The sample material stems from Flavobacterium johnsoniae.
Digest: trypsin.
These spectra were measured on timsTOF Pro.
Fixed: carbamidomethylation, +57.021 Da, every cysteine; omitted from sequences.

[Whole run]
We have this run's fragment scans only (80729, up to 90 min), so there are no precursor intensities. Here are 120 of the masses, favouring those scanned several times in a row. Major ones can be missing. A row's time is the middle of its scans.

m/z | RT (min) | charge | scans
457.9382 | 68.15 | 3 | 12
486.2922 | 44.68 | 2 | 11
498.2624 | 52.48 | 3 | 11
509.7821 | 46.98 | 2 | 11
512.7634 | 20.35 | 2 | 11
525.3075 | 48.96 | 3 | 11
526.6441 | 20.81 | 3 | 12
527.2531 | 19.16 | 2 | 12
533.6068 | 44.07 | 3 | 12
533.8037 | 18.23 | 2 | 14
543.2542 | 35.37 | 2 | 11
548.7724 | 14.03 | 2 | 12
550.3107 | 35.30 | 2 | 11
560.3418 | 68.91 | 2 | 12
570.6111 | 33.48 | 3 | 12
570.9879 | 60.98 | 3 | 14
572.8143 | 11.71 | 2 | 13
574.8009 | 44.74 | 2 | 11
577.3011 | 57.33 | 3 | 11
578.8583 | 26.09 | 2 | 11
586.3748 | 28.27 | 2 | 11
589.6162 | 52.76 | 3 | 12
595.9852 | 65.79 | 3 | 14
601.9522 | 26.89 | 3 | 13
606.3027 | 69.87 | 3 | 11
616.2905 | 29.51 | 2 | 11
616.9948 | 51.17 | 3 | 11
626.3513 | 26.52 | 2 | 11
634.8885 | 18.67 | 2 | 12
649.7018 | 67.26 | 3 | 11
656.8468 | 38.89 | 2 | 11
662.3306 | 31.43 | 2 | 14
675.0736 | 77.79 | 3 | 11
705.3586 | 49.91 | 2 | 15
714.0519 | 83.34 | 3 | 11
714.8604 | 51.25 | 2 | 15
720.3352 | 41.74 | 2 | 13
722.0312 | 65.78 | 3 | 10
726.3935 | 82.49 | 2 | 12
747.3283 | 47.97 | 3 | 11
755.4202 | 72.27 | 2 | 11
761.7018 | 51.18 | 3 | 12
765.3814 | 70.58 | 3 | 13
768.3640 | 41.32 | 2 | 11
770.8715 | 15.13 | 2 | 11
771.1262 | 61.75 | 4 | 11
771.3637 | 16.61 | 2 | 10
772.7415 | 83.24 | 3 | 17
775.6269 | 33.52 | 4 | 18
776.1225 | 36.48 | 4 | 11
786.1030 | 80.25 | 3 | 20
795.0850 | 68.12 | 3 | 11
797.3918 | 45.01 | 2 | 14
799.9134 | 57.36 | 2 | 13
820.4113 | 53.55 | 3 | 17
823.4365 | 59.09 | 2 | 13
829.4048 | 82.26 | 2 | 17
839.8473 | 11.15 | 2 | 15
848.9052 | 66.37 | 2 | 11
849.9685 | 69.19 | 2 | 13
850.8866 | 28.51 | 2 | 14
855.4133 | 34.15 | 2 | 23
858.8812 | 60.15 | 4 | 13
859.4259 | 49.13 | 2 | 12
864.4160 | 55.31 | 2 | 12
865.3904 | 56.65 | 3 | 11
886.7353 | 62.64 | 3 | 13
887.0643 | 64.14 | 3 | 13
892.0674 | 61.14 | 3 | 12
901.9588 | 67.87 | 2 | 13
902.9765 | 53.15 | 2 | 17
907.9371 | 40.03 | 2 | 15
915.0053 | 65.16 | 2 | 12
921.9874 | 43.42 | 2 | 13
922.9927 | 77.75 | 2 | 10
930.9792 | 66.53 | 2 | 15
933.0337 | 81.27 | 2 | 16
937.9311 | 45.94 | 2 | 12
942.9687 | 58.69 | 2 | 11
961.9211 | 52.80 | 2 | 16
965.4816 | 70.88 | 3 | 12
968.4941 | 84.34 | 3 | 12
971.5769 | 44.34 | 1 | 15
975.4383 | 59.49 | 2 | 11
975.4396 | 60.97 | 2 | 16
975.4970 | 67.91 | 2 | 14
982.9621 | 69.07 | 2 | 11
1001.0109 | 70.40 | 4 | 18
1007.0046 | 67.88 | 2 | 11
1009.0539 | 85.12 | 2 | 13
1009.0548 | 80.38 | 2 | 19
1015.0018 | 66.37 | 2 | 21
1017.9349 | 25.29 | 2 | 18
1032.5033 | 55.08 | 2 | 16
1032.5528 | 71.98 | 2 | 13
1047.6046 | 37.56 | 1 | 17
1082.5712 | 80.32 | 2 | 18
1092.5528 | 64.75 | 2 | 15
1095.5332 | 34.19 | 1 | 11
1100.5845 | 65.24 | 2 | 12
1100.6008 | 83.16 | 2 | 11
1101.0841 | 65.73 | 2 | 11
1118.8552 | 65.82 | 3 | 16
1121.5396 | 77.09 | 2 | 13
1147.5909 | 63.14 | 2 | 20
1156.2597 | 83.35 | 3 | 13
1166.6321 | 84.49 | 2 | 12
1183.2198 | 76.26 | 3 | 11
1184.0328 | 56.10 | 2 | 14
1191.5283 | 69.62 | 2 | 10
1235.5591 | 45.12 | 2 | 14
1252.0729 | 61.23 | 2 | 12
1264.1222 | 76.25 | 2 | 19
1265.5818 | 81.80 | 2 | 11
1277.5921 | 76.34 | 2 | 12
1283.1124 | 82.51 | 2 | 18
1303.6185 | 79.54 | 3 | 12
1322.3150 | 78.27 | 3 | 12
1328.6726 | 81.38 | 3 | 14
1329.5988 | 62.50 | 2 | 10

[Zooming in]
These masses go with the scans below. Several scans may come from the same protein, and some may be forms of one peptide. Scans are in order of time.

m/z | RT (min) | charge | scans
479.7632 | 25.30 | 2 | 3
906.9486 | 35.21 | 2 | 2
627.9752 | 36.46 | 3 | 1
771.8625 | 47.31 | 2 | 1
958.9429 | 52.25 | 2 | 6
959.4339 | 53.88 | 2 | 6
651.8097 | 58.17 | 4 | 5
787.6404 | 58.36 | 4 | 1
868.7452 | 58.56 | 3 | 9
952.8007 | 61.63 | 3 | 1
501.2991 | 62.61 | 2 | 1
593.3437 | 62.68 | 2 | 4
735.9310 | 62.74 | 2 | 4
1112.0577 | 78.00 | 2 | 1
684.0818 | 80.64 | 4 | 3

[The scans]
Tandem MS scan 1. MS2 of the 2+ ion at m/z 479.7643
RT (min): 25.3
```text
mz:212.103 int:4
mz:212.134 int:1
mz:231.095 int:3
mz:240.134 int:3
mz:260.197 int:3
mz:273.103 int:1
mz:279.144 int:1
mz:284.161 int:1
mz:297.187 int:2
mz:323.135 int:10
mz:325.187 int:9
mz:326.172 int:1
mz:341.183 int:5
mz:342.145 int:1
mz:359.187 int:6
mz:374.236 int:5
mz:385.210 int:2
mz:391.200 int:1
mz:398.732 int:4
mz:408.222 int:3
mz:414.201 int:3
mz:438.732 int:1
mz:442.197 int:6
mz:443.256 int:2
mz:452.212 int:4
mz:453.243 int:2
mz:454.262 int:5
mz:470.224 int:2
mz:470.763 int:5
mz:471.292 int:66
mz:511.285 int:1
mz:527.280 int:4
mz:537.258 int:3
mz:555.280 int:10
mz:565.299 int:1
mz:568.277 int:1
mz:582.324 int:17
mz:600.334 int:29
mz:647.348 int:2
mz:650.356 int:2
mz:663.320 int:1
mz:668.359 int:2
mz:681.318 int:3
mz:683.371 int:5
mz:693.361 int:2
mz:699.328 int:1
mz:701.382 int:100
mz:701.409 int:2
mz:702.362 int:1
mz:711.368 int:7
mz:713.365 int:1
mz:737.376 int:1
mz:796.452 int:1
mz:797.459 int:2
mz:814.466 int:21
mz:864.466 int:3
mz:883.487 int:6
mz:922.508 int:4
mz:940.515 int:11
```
Sequences that fit:
  GSLTEPNIK [firm, 99%]
From: SusC-like TonB-dependent receptor (Fjoh_0736, A5FLZ8)
Ion assignments: y2 = 260.197, y3 = 374.236, y4 = 471.292, y5 = 600.334, y6 = 701.382, y7 = 814.466, b4 = 359.187, b7 = 699.328, y4-17 = 454.262, y5-18 = 582.324, y6-18 = 683.371, y7-18 = 796.452, y7-18(2+) = 398.732, y8-18 = 883.487, b3-18 = 240.134, b4-18 = 341.183, b5-18 = 470.224, b7-18 = 681.318, p-18(2+) = 470.763, internal-PN = 212.103, internal-PNI = 325.187

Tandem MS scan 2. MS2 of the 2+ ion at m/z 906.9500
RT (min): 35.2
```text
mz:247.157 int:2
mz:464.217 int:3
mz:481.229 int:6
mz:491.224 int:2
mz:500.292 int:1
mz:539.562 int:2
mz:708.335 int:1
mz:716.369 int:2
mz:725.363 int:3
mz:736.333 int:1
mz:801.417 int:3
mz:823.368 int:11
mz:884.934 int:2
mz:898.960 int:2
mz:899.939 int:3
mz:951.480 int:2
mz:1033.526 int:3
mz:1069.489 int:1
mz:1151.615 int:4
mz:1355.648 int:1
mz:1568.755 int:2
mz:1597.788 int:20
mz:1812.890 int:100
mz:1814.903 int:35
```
Sequences that fit:
  NTPSVYVTKSGGGFGDAR [tentative, 60%]
  other [tentative, 40%]
From: SusC-like TonB-dependent receptor (Fjoh_0736, A5FLZ8), if the peptide is right
Ion assignments: y8 = 736.333, y9 = 823.368, y10 = 951.480, y16 = 1597.788, p = 1812.890

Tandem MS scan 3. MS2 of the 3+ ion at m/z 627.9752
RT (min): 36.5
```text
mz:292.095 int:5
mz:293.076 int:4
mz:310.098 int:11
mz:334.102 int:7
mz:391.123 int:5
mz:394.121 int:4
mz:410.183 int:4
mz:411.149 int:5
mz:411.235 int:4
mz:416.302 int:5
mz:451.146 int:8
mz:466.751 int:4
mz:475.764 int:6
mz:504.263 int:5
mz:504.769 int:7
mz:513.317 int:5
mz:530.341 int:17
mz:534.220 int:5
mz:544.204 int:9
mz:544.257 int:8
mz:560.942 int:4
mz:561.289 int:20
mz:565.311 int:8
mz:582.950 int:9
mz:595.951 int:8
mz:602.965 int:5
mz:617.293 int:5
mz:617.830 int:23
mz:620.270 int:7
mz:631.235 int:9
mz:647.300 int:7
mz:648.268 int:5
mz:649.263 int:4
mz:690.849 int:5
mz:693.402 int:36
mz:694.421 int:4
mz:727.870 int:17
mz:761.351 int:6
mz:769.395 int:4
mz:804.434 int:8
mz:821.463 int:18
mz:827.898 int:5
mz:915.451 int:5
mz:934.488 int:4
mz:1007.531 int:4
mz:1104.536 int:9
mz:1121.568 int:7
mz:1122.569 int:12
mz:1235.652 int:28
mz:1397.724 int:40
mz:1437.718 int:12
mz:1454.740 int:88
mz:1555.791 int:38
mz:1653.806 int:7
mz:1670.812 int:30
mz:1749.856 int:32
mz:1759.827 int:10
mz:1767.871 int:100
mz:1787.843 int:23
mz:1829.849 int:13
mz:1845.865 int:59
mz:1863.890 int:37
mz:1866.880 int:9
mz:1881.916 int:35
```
Sequences that fit:
  NPDTGYLNGEQYNIRK [firm, 99%]
From: SusC-like TonB-dependent receptor (Fjoh_0736, A5FLZ8)
Ion assignments: y3 = 416.302, y4 = 530.341, y5 = 693.402, y6 = 821.463, y6(2+) = 411.235, y7(2+) = 475.764, y8 = 1007.531, y8(2+) = 504.263, y9 = 1121.568, y9(2+) = 561.289, y10(2+) = 617.830, y11 = 1397.724, y12 = 1454.740, y12(2+) = 727.870, y13 = 1555.791, y14 = 1670.812, y15 = 1767.871, b6 = 648.268, b7 = 761.351, y4-17 = 513.317, y6-17 = 804.434, y7-18(2+) = 466.751, y9-17 = 1104.536, y11-17(2+) = 690.849, y12-17 = 1437.718, y13-18(2+) = 769.395, y14-17 = 1653.806, y15-18 = 1749.856, b3-17 = 310.098, b4-17 = 411.149, b6-17 = 631.235, a6 = 620.270, p = 1881.916, internal-PDTGY = 534.220, internal-PDTGYL = 647.300

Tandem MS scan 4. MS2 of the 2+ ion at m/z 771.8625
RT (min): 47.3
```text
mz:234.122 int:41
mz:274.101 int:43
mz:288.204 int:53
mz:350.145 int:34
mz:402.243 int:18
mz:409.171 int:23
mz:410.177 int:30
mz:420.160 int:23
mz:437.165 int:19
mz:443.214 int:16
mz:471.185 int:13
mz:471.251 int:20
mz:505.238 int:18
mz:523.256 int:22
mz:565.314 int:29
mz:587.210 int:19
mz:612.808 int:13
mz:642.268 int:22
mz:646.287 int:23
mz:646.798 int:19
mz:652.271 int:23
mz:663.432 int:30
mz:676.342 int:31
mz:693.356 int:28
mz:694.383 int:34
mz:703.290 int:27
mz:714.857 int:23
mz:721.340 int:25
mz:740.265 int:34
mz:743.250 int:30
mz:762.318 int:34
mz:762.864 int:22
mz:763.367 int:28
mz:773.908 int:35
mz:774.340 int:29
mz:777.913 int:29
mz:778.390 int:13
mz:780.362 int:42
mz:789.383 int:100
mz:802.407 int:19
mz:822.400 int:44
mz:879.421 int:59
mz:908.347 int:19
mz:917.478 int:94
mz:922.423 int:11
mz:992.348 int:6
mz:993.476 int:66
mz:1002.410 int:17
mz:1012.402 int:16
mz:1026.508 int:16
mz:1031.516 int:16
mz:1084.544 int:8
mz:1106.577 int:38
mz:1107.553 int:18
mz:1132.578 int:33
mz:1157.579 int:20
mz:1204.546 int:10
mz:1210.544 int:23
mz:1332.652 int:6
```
Sequences that fit:
  DTGYLNGEQYNIR [firm, 99%]
From: SusC-like TonB-dependent receptor (Fjoh_0736, A5FLZ8)
Ion assignments: y2 = 288.204, y3 = 402.243, y4 = 565.314, y5 = 693.356, y6 = 822.400, y7 = 879.421, y8 = 993.476, y9 = 1106.577, b3 = 274.101, b4 = 437.165, y5-17 = 676.342, b6-18 = 646.287, b7-18 = 703.290, a4 = 409.171, p-18(2+) = 762.864, p-18(2+) isotope = 763.367

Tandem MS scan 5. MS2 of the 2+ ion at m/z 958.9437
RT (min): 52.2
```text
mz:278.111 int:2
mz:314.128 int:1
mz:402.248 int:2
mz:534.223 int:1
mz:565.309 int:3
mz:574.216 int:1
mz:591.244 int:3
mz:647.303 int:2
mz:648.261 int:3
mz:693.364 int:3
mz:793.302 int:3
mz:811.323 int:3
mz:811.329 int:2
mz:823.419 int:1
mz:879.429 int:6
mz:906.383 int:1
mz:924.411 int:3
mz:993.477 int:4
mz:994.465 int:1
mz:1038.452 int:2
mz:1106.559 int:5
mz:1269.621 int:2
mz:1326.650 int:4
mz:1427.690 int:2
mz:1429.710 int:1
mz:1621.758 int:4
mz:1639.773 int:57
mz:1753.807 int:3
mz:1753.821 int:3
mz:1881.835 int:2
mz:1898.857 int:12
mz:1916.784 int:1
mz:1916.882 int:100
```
Against scan 4, the neutral mass is about 374.16 Da heavier. The peaks in common include scan 4's y3, y4, y5, y7, y8 and y9. Shifted by that mass: that scan's b3 to 648.261 (b6 here), b4 to 811.323 (b7 here).
Sequences that fit:
  YNPDTGYLNGEQYNIR [firm, 99%]
From: SusC-like TonB-dependent receptor (Fjoh_0736, A5FLZ8)
Ion assignments: y3 = 402.248, y4 = 565.309, y5 = 693.364, y7 = 879.429, y8 = 993.477, y9 = 1106.559, y10 = 1269.621, y11 = 1326.650, y12 = 1427.690, y14 = 1639.773, y15 = 1753.807, b2 = 278.111, b5 = 591.244, b6 = 648.261, b7 = 811.323, b8 = 924.411, b9 = 1038.452, y14-18 = 1621.758, b5-17 = 574.216, b7-18 = 793.302, p = 1916.882, internal-PDTGY = 534.223, internal-PDTGYL = 647.303

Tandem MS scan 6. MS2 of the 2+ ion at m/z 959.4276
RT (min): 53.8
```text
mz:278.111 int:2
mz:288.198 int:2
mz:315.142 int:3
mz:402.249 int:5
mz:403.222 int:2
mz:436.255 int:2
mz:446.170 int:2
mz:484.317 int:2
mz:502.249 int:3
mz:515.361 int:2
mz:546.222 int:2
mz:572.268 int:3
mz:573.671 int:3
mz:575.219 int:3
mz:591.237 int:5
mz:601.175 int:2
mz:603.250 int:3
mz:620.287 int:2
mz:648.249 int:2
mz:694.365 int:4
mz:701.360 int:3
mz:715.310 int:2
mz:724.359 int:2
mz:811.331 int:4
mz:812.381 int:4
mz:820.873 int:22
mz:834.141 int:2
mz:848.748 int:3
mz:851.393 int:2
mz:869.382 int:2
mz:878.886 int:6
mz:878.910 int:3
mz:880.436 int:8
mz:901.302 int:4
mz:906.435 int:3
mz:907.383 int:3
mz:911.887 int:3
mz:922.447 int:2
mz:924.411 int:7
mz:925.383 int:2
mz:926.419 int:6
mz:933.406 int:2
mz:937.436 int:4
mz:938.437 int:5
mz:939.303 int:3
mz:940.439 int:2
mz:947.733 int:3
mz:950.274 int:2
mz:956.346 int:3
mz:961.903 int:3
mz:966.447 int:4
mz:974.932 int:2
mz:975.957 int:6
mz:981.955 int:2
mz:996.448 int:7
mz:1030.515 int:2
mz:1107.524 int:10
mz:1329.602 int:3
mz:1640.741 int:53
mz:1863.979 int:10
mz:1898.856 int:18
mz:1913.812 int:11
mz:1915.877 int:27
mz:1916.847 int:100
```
Sequences that fit:
  YNPDTGYLN(deam)GEQYNIR [speculative, 35%]
  YNPDTGYLNGEQYN(deam)IR [speculative, 5%]
  YNPDTGYLNGEQ(deam)YNIR [speculative, 5%]
  other [tentative, 55%]
Localization is not certain.
From: SusC-like TonB-dependent receptor (Fjoh_0736, A5FLZ8), if the peptide is right
Ion assignments (best match): y2 = 288.198, y3 = 402.249, y9 = 1107.524, y14 = 1640.741, y14(2+) = 820.873, b2 = 278.111, b5 = 591.237, b6 = 648.249, b7 = 811.331, b8 = 924.411, y14-17(2+) = 812.381, y15-17(2+) = 869.382, b8-17 = 907.383

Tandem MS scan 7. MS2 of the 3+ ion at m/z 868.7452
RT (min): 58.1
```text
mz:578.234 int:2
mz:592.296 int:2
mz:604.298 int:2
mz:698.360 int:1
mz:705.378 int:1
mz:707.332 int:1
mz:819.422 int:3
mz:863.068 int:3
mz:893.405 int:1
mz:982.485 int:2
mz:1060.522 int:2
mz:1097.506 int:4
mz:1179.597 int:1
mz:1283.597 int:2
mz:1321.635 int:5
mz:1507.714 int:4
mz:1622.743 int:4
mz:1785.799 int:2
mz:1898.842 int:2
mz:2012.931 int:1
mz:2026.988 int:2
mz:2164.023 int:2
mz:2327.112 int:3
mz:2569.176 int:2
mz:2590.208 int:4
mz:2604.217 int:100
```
Sequences that fit:
  NYYHKPVASFNWDYNINETTK [firm, 99%]
From: SusC-like TonB-dependent receptor (Fjoh_0736, A5FLZ8)
Ion assignments: y5 = 592.296, y6 = 705.378, y7 = 819.422, y8 = 982.485, y9 = 1097.506, y10 = 1283.597, y17 = 2026.988, y19 = 2327.112, b4 = 578.234, b9 = 1060.522, b10(2+) = 604.298, b11 = 1321.635, b12 = 1507.714, b13 = 1622.743, b14 = 1785.799, b14(2+) = 893.405, b16 = 2012.931, p-17(3+) = 863.068, p = 2604.217

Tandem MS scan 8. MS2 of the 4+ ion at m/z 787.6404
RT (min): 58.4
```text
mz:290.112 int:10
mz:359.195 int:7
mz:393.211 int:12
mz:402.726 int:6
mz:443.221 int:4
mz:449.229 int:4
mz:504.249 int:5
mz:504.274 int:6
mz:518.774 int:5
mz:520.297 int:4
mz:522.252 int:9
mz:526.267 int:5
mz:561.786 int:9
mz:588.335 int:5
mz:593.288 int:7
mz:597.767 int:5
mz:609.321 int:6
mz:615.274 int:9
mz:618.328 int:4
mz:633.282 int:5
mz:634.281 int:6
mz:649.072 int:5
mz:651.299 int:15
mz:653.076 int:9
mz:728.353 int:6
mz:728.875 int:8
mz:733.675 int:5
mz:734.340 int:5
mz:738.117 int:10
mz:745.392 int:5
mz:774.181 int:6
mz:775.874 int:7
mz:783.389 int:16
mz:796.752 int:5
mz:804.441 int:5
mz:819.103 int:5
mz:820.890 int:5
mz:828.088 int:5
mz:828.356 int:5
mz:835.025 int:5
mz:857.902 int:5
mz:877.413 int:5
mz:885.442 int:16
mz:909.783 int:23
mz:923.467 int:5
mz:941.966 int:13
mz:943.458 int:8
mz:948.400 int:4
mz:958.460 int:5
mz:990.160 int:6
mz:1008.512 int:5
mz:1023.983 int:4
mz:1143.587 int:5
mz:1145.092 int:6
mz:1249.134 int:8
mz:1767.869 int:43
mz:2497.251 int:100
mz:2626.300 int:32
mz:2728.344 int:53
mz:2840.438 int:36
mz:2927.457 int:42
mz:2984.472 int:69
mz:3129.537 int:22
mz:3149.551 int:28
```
Sequences that fit:
  YGSLTEPNIKYNPDTGYLNGEQYNIRK [good, 90%]
From: SusC-like TonB-dependent receptor (Fjoh_0736, A5FLZ8)
Ion assignments: y8(2+) = 504.274, y15 = 1767.869, y19(2+) = 1143.587, y21 = 2497.251, y21(2+) = 1249.134, y22 = 2626.300, y23(3+) = 909.783, y24 = 2840.438, y25 = 2927.457, y26 = 2984.472, b5 = 522.252, b6 = 651.299, y6-17 = 804.441, y6-17(2+) = 402.726, y10-17(2+) = 609.321, b3-18 = 290.112, b5-18 = 504.249, b6-18 = 633.282, b9-17 = 958.460, p-17(4+) = 783.389, internal-GSLT = 359.195

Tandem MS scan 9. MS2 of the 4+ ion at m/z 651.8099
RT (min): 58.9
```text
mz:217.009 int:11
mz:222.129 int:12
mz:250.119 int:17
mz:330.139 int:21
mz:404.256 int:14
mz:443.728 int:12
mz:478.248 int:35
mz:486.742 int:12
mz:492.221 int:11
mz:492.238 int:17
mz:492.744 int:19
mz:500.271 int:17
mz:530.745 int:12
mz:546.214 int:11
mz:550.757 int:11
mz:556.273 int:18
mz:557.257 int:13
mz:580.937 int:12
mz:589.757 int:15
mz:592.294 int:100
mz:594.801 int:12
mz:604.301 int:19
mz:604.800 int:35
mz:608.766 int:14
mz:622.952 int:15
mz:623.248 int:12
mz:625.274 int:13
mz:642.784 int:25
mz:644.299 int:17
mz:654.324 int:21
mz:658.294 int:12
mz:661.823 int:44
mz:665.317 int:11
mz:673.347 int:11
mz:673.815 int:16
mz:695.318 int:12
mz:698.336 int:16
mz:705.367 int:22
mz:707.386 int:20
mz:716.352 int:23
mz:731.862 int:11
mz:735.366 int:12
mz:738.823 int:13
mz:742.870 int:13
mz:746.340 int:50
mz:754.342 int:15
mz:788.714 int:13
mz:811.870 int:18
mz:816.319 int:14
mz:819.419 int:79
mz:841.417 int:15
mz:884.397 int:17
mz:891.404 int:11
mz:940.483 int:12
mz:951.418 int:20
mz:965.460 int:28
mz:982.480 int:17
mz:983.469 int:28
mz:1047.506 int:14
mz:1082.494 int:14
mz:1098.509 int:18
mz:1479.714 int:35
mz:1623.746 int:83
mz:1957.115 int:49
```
Same neutral mass as scan 7, at another charge. The peaks in common include that scan's b10(2+), y5, y7 and y8.
Sequences that fit:
  NYYHKPVASFNWDYNINETTK [good, 90%]
From: SusC-like TonB-dependent receptor (Fjoh_0736, A5FLZ8)
Ion assignments: y4 = 478.248, y5 = 592.294, y7 = 819.419, y8 = 982.480, b10(2+) = 604.301, b13(2+) = 811.870, y8-17 = 965.460, b14-18(2+) = 884.397, a2 = 250.119

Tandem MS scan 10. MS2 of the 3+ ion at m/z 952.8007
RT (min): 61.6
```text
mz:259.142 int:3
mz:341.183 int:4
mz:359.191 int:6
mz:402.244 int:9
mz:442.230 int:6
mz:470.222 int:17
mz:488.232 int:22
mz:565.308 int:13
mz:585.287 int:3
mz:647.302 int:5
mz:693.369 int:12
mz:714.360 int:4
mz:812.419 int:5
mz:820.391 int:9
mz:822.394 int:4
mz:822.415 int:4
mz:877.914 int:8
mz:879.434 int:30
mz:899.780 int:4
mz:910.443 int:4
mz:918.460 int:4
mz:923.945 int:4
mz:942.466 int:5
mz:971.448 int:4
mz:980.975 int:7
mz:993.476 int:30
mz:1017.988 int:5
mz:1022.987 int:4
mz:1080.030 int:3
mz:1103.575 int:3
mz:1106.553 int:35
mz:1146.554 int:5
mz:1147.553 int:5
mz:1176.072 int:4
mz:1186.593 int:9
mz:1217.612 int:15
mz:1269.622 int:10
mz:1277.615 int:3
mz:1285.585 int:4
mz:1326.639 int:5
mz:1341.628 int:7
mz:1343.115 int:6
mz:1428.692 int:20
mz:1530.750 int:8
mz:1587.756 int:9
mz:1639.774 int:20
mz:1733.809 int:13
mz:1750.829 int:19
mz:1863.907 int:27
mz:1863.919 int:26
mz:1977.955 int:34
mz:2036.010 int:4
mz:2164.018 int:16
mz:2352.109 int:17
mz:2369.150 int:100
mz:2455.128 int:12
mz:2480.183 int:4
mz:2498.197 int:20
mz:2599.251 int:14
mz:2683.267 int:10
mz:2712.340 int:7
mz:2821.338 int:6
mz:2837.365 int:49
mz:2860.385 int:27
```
Against scan 5, the neutral mass is about 939.51 Da heavier. Shared peaks include that scan's y4, y5, y7, y8, y9, y10, y11 and y14. Shifted by that mass: that scan's b2 to 1217.612 (b11 here), b5 to 1530.750 (b14 here), b6 to 1587.756 (b15 here), b7 to 1750.829 (b16 here), b8 to 1863.907 (b17 here).
Sequences that fit:
  GSLTEPNIKYNPDTGYLNGEQYNIR [firm, 99%]
From: SusC-like TonB-dependent receptor (Fjoh_0736, A5FLZ8)
Ion assignments: y3 = 402.244, y4 = 565.308, y5 = 693.369, y6 = 822.415, y7 = 879.434, y8 = 993.476, y9 = 1106.553, y10 = 1269.622, y11 = 1326.639, y12(2+) = 714.360, y14 = 1639.774, y14(2+) = 820.391, y17(2+) = 1022.987, y20 = 2369.150, y21 = 2498.197, y22 = 2599.251, y23 = 2712.340, b4 = 359.191, b5 = 488.232, b6 = 585.287, b8 = 812.419, b10 = 1103.575, b11 = 1217.612, b14 = 1530.750, b15 = 1587.756, b16 = 1750.829, b17 = 1863.907, b18 = 1977.955, b19(2+) = 1017.988, b20 = 2164.018, b21(2+) = 1146.554, b22 = 2455.128, b24(2+) = 1341.628, y20-17 = 2352.109, y20-18(2+) = 1176.072, y21-18 = 2480.183, b4-18 = 341.183, b5-18 = 470.222, b16-17 = 1733.809, b17-17(2+) = 923.945, b18-17(2+) = 980.975, p(2+) = 1428.692, internal-PDTGYL = 647.302

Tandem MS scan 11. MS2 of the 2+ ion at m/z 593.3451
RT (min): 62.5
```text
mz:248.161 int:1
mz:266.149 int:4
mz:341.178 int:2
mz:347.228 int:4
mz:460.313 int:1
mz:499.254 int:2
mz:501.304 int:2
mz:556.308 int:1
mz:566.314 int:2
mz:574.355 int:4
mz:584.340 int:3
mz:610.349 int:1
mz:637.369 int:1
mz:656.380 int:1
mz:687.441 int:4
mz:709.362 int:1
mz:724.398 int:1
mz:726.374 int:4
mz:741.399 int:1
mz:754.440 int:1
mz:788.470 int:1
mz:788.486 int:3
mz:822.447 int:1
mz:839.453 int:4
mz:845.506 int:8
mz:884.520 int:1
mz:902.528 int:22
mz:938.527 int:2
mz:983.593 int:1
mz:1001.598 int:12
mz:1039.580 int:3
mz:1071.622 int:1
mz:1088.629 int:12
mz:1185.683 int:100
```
Sequences that fit:
  PSVGGTINIVTK [firm, 99%]
From: SusC-like TonB-dependent receptor (Fjoh_0736, A5FLZ8)
Ion assignments: y2 = 248.161, y3 = 347.228, y4 = 460.313, y5 = 574.355, y6 = 687.441, y7 = 788.486, y8 = 845.506, y9 = 902.528, y10 = 1001.598, y10(2+) = 501.304, y11 = 1088.629, b4 = 341.178, b6 = 499.254, b8 = 726.374, b9 = 839.453, b10 = 938.527, b11 = 1039.580, y9-18 = 884.520, y10-18 = 983.593, b3-18 = 266.149, b9-17 = 822.447, p-18(2+) = 584.340, p = 1185.683

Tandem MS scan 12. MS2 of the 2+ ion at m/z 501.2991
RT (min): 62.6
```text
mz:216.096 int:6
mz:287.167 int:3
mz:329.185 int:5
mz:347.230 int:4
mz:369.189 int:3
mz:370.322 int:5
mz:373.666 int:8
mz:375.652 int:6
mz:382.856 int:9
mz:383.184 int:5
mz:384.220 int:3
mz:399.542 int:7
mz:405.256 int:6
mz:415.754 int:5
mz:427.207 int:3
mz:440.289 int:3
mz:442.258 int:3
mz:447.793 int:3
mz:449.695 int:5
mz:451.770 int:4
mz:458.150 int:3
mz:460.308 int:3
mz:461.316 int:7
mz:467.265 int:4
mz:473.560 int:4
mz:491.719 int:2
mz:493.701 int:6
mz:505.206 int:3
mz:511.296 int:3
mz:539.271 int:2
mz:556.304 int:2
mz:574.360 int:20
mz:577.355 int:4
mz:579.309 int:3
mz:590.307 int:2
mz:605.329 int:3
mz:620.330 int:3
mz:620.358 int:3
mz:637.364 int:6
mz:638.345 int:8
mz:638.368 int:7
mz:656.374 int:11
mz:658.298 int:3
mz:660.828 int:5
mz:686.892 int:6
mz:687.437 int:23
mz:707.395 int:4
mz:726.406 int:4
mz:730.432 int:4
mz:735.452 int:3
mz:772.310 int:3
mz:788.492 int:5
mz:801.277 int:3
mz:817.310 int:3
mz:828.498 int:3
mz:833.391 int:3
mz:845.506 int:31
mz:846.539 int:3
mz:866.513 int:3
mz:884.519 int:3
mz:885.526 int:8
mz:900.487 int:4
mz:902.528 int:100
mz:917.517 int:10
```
Compared with scan 11, this peptide measures about 184.09 Da lighter. The peaks in common include that scan's y3, y4, y5, y6, y7, y8 and y9.
Sequences that fit:
  VGGTINIVTK [good, 90%]
From: SusC-like TonB-dependent receptor (Fjoh_0736, A5FLZ8)
Ion assignments: y3 = 347.230, y4 = 460.308, y5 = 574.360, y6 = 687.437, y7 = 788.492, y8 = 845.506, y9 = 902.528, y9(2+) = 451.770, y8-17 = 828.498, y9-18 = 884.519, b7-18 = 637.364, b7-17 = 638.345, internal-GGT = 216.096, internal-TIN = 329.185, internal-INIV = 440.289

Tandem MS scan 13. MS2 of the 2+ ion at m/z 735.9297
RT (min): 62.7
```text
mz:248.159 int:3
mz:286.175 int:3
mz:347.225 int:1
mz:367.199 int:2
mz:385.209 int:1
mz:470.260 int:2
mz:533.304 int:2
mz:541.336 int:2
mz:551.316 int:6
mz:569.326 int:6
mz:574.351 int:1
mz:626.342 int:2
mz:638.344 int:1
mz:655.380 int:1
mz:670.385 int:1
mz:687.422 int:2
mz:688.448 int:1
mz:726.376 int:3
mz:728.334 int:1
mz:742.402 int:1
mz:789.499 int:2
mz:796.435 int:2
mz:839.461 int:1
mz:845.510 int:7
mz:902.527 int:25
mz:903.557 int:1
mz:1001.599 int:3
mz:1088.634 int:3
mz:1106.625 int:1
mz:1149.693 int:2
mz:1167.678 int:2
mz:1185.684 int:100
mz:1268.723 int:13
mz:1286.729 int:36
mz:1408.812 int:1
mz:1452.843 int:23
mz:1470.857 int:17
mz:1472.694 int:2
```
Against scan 11, this peptide measures about 285.17 Da heavier. Shared peaks include scan 11's y2, y3, y5, y8, y9, y10 and y11. Shifted by that mass: that scan's b4 to 626.342 (b7 here).
Sequences that fit:
  LATPSVGGTINIVTK [firm, 99%]
From: SusC-like TonB-dependent receptor (Fjoh_0736, A5FLZ8)
Ion assignments: y2 = 248.159, y3 = 347.225, y5 = 574.351, y8 = 845.510, y9 = 902.527, y10 = 1001.599, y11 = 1088.634, y12 = 1185.684, y13 = 1286.729, b3 = 286.175, b5 = 470.260, b6 = 569.326, b7 = 626.342, y12-18 = 1167.678, y13-18 = 1268.723, y14-18(2+) = 670.385, b6-18 = 551.316, b12-18 = 1106.625, a6 = 541.336, p = 1470.857, internal-TPSV = 385.209

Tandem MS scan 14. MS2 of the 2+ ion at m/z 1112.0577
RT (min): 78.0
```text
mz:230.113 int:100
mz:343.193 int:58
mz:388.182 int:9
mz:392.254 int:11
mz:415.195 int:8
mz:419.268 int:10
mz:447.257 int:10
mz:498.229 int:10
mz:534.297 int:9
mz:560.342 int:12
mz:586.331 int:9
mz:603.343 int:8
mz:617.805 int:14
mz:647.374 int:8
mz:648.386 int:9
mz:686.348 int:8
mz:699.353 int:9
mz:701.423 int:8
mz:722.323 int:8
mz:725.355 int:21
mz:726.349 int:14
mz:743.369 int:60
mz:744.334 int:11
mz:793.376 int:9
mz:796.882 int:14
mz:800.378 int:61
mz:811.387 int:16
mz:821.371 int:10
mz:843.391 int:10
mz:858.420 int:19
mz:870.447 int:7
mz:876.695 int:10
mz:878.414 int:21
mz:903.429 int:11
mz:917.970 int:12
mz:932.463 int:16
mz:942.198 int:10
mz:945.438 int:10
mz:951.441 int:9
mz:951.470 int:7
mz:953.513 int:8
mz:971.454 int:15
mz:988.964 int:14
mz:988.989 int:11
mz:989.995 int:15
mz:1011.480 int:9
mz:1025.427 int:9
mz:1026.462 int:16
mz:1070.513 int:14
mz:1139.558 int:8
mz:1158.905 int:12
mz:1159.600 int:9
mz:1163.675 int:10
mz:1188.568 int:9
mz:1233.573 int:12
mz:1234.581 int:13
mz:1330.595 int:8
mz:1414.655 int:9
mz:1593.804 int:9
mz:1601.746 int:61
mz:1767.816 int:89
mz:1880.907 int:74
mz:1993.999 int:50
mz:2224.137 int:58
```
Sequences that fit:
  GAGASATGGIGGNVYNSSVFLLPN [good, 90%]
From: SusC-like TonB-dependent receptor (Fjoh_0736, A5FLZ8)
Ion assignments: y2 = 230.113, y3 = 343.193, y5 = 603.343, y15 = 1593.804, b6 = 415.195, b10 = 743.369, b11 = 800.378, b13 = 971.454, b14 = 1070.513, b15 = 1233.573, b20 = 1767.816, b21 = 1880.907, b22 = 1993.999, y5-17 = 586.331, b7-18 = 498.229, b10-18 = 725.355, b16-17 = 1330.595, internal-NSSV = 388.182, internal-SVFL = 447.257, b15 isotope = 1234.581

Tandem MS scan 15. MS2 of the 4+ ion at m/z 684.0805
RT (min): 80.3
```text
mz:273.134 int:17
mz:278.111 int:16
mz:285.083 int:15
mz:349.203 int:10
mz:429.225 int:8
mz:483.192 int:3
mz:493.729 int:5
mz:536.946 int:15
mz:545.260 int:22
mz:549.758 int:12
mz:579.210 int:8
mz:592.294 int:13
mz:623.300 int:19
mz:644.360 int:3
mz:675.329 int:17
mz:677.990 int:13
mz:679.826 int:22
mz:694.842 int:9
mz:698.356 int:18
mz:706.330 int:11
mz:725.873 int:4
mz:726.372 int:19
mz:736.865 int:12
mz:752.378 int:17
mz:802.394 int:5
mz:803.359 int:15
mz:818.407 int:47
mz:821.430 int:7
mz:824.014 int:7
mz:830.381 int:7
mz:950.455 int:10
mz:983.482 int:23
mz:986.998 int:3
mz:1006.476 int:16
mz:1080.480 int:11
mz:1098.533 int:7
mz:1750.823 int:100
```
Sequences that fit:
  KNYYHKPVASFNWDYN(deam)INETTK [fair, 70%]
  KNYYHKPVASFNWDYNINETTK with an M+1 precursor [speculative, 10%]
  other [speculative, 20%]
Deamidation and a 13C precursor both add about 1 Da.
From: SusC-like TonB-dependent receptor (Fjoh_0736, A5FLZ8), if the peptide is right
Ion assignments (best match): y3 = 349.203, y5 = 592.294, y8 = 983.482, y9(2+) = 549.758, y16(2+) = 950.455, b5 = 706.330, b13(2+) = 818.407, b14 = 1750.823, y7-18 = 802.394, y9-18 = 1080.480, p-17(4+) = 679.826, internal-YHK = 429.225

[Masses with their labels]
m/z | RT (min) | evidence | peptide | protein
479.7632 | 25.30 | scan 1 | GSLTEPNIK | SusC-like TonB-dependent receptor (A5FLZ8)
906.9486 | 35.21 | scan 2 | NTPSVYVTKSGGGFGDAR (uncertain) | SusC-like TonB-dependent receptor (A5FLZ8), if the peptide is right
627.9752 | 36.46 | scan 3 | NPDTGYLNGEQYNIRK | SusC-like TonB-dependent receptor (A5FLZ8)
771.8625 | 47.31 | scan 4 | DTGYLNGEQYNIR | SusC-like TonB-dependent receptor (A5FLZ8)
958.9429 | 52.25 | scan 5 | YNPDTGYLNGEQYNIR | SusC-like TonB-dependent receptor (A5FLZ8)
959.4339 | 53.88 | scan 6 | YNPDTGYLN(deam)GEQYNIR (only a guess) | SusC-like TonB-dependent receptor (A5FLZ8), if the peptide is right
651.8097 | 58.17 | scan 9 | NYYHKPVASFNWDYNINETTK | SusC-like TonB-dependent receptor (A5FLZ8)
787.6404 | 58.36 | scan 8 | YGSLTEPNIKYNPDTGYLNGEQYNIRK | SusC-like TonB-dependent receptor (A5FLZ8)
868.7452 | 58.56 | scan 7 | NYYHKPVASFNWDYNINETTK | SusC-like TonB-dependent receptor (A5FLZ8)
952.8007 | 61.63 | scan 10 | GSLTEPNIKYNPDTGYLNGEQYNIR | SusC-like TonB-dependent receptor (A5FLZ8)
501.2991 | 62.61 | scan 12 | VGGTINIVTK | SusC-like TonB-dependent receptor (A5FLZ8)
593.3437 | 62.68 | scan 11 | PSVGGTINIVTK | SusC-like TonB-dependent receptor (A5FLZ8)
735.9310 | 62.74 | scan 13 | LATPSVGGTINIVTK | SusC-like TonB-dependent receptor (A5FLZ8)
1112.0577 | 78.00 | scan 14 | GAGASATGGIGGNVYNSSVFLLPN | SusC-like TonB-dependent receptor (A5FLZ8)
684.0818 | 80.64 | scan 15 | KNYYHKPVASFNWDYN(deam)INETTK (uncertain) | SusC-like TonB-dependent receptor (A5FLZ8), if the peptide is right

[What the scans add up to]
- Scans 1, 3, 4, 5, 7, 8, 9, 10, 11, 12, 13 and 14: 11 peptides of SusC-like TonB-dependent receptor (Fjoh_0736, A5FLZ8). These scans cover residues 221-235, 336-383 and 395-418 of its 942 residues. Scans 2, 6 and 15 may belong here too.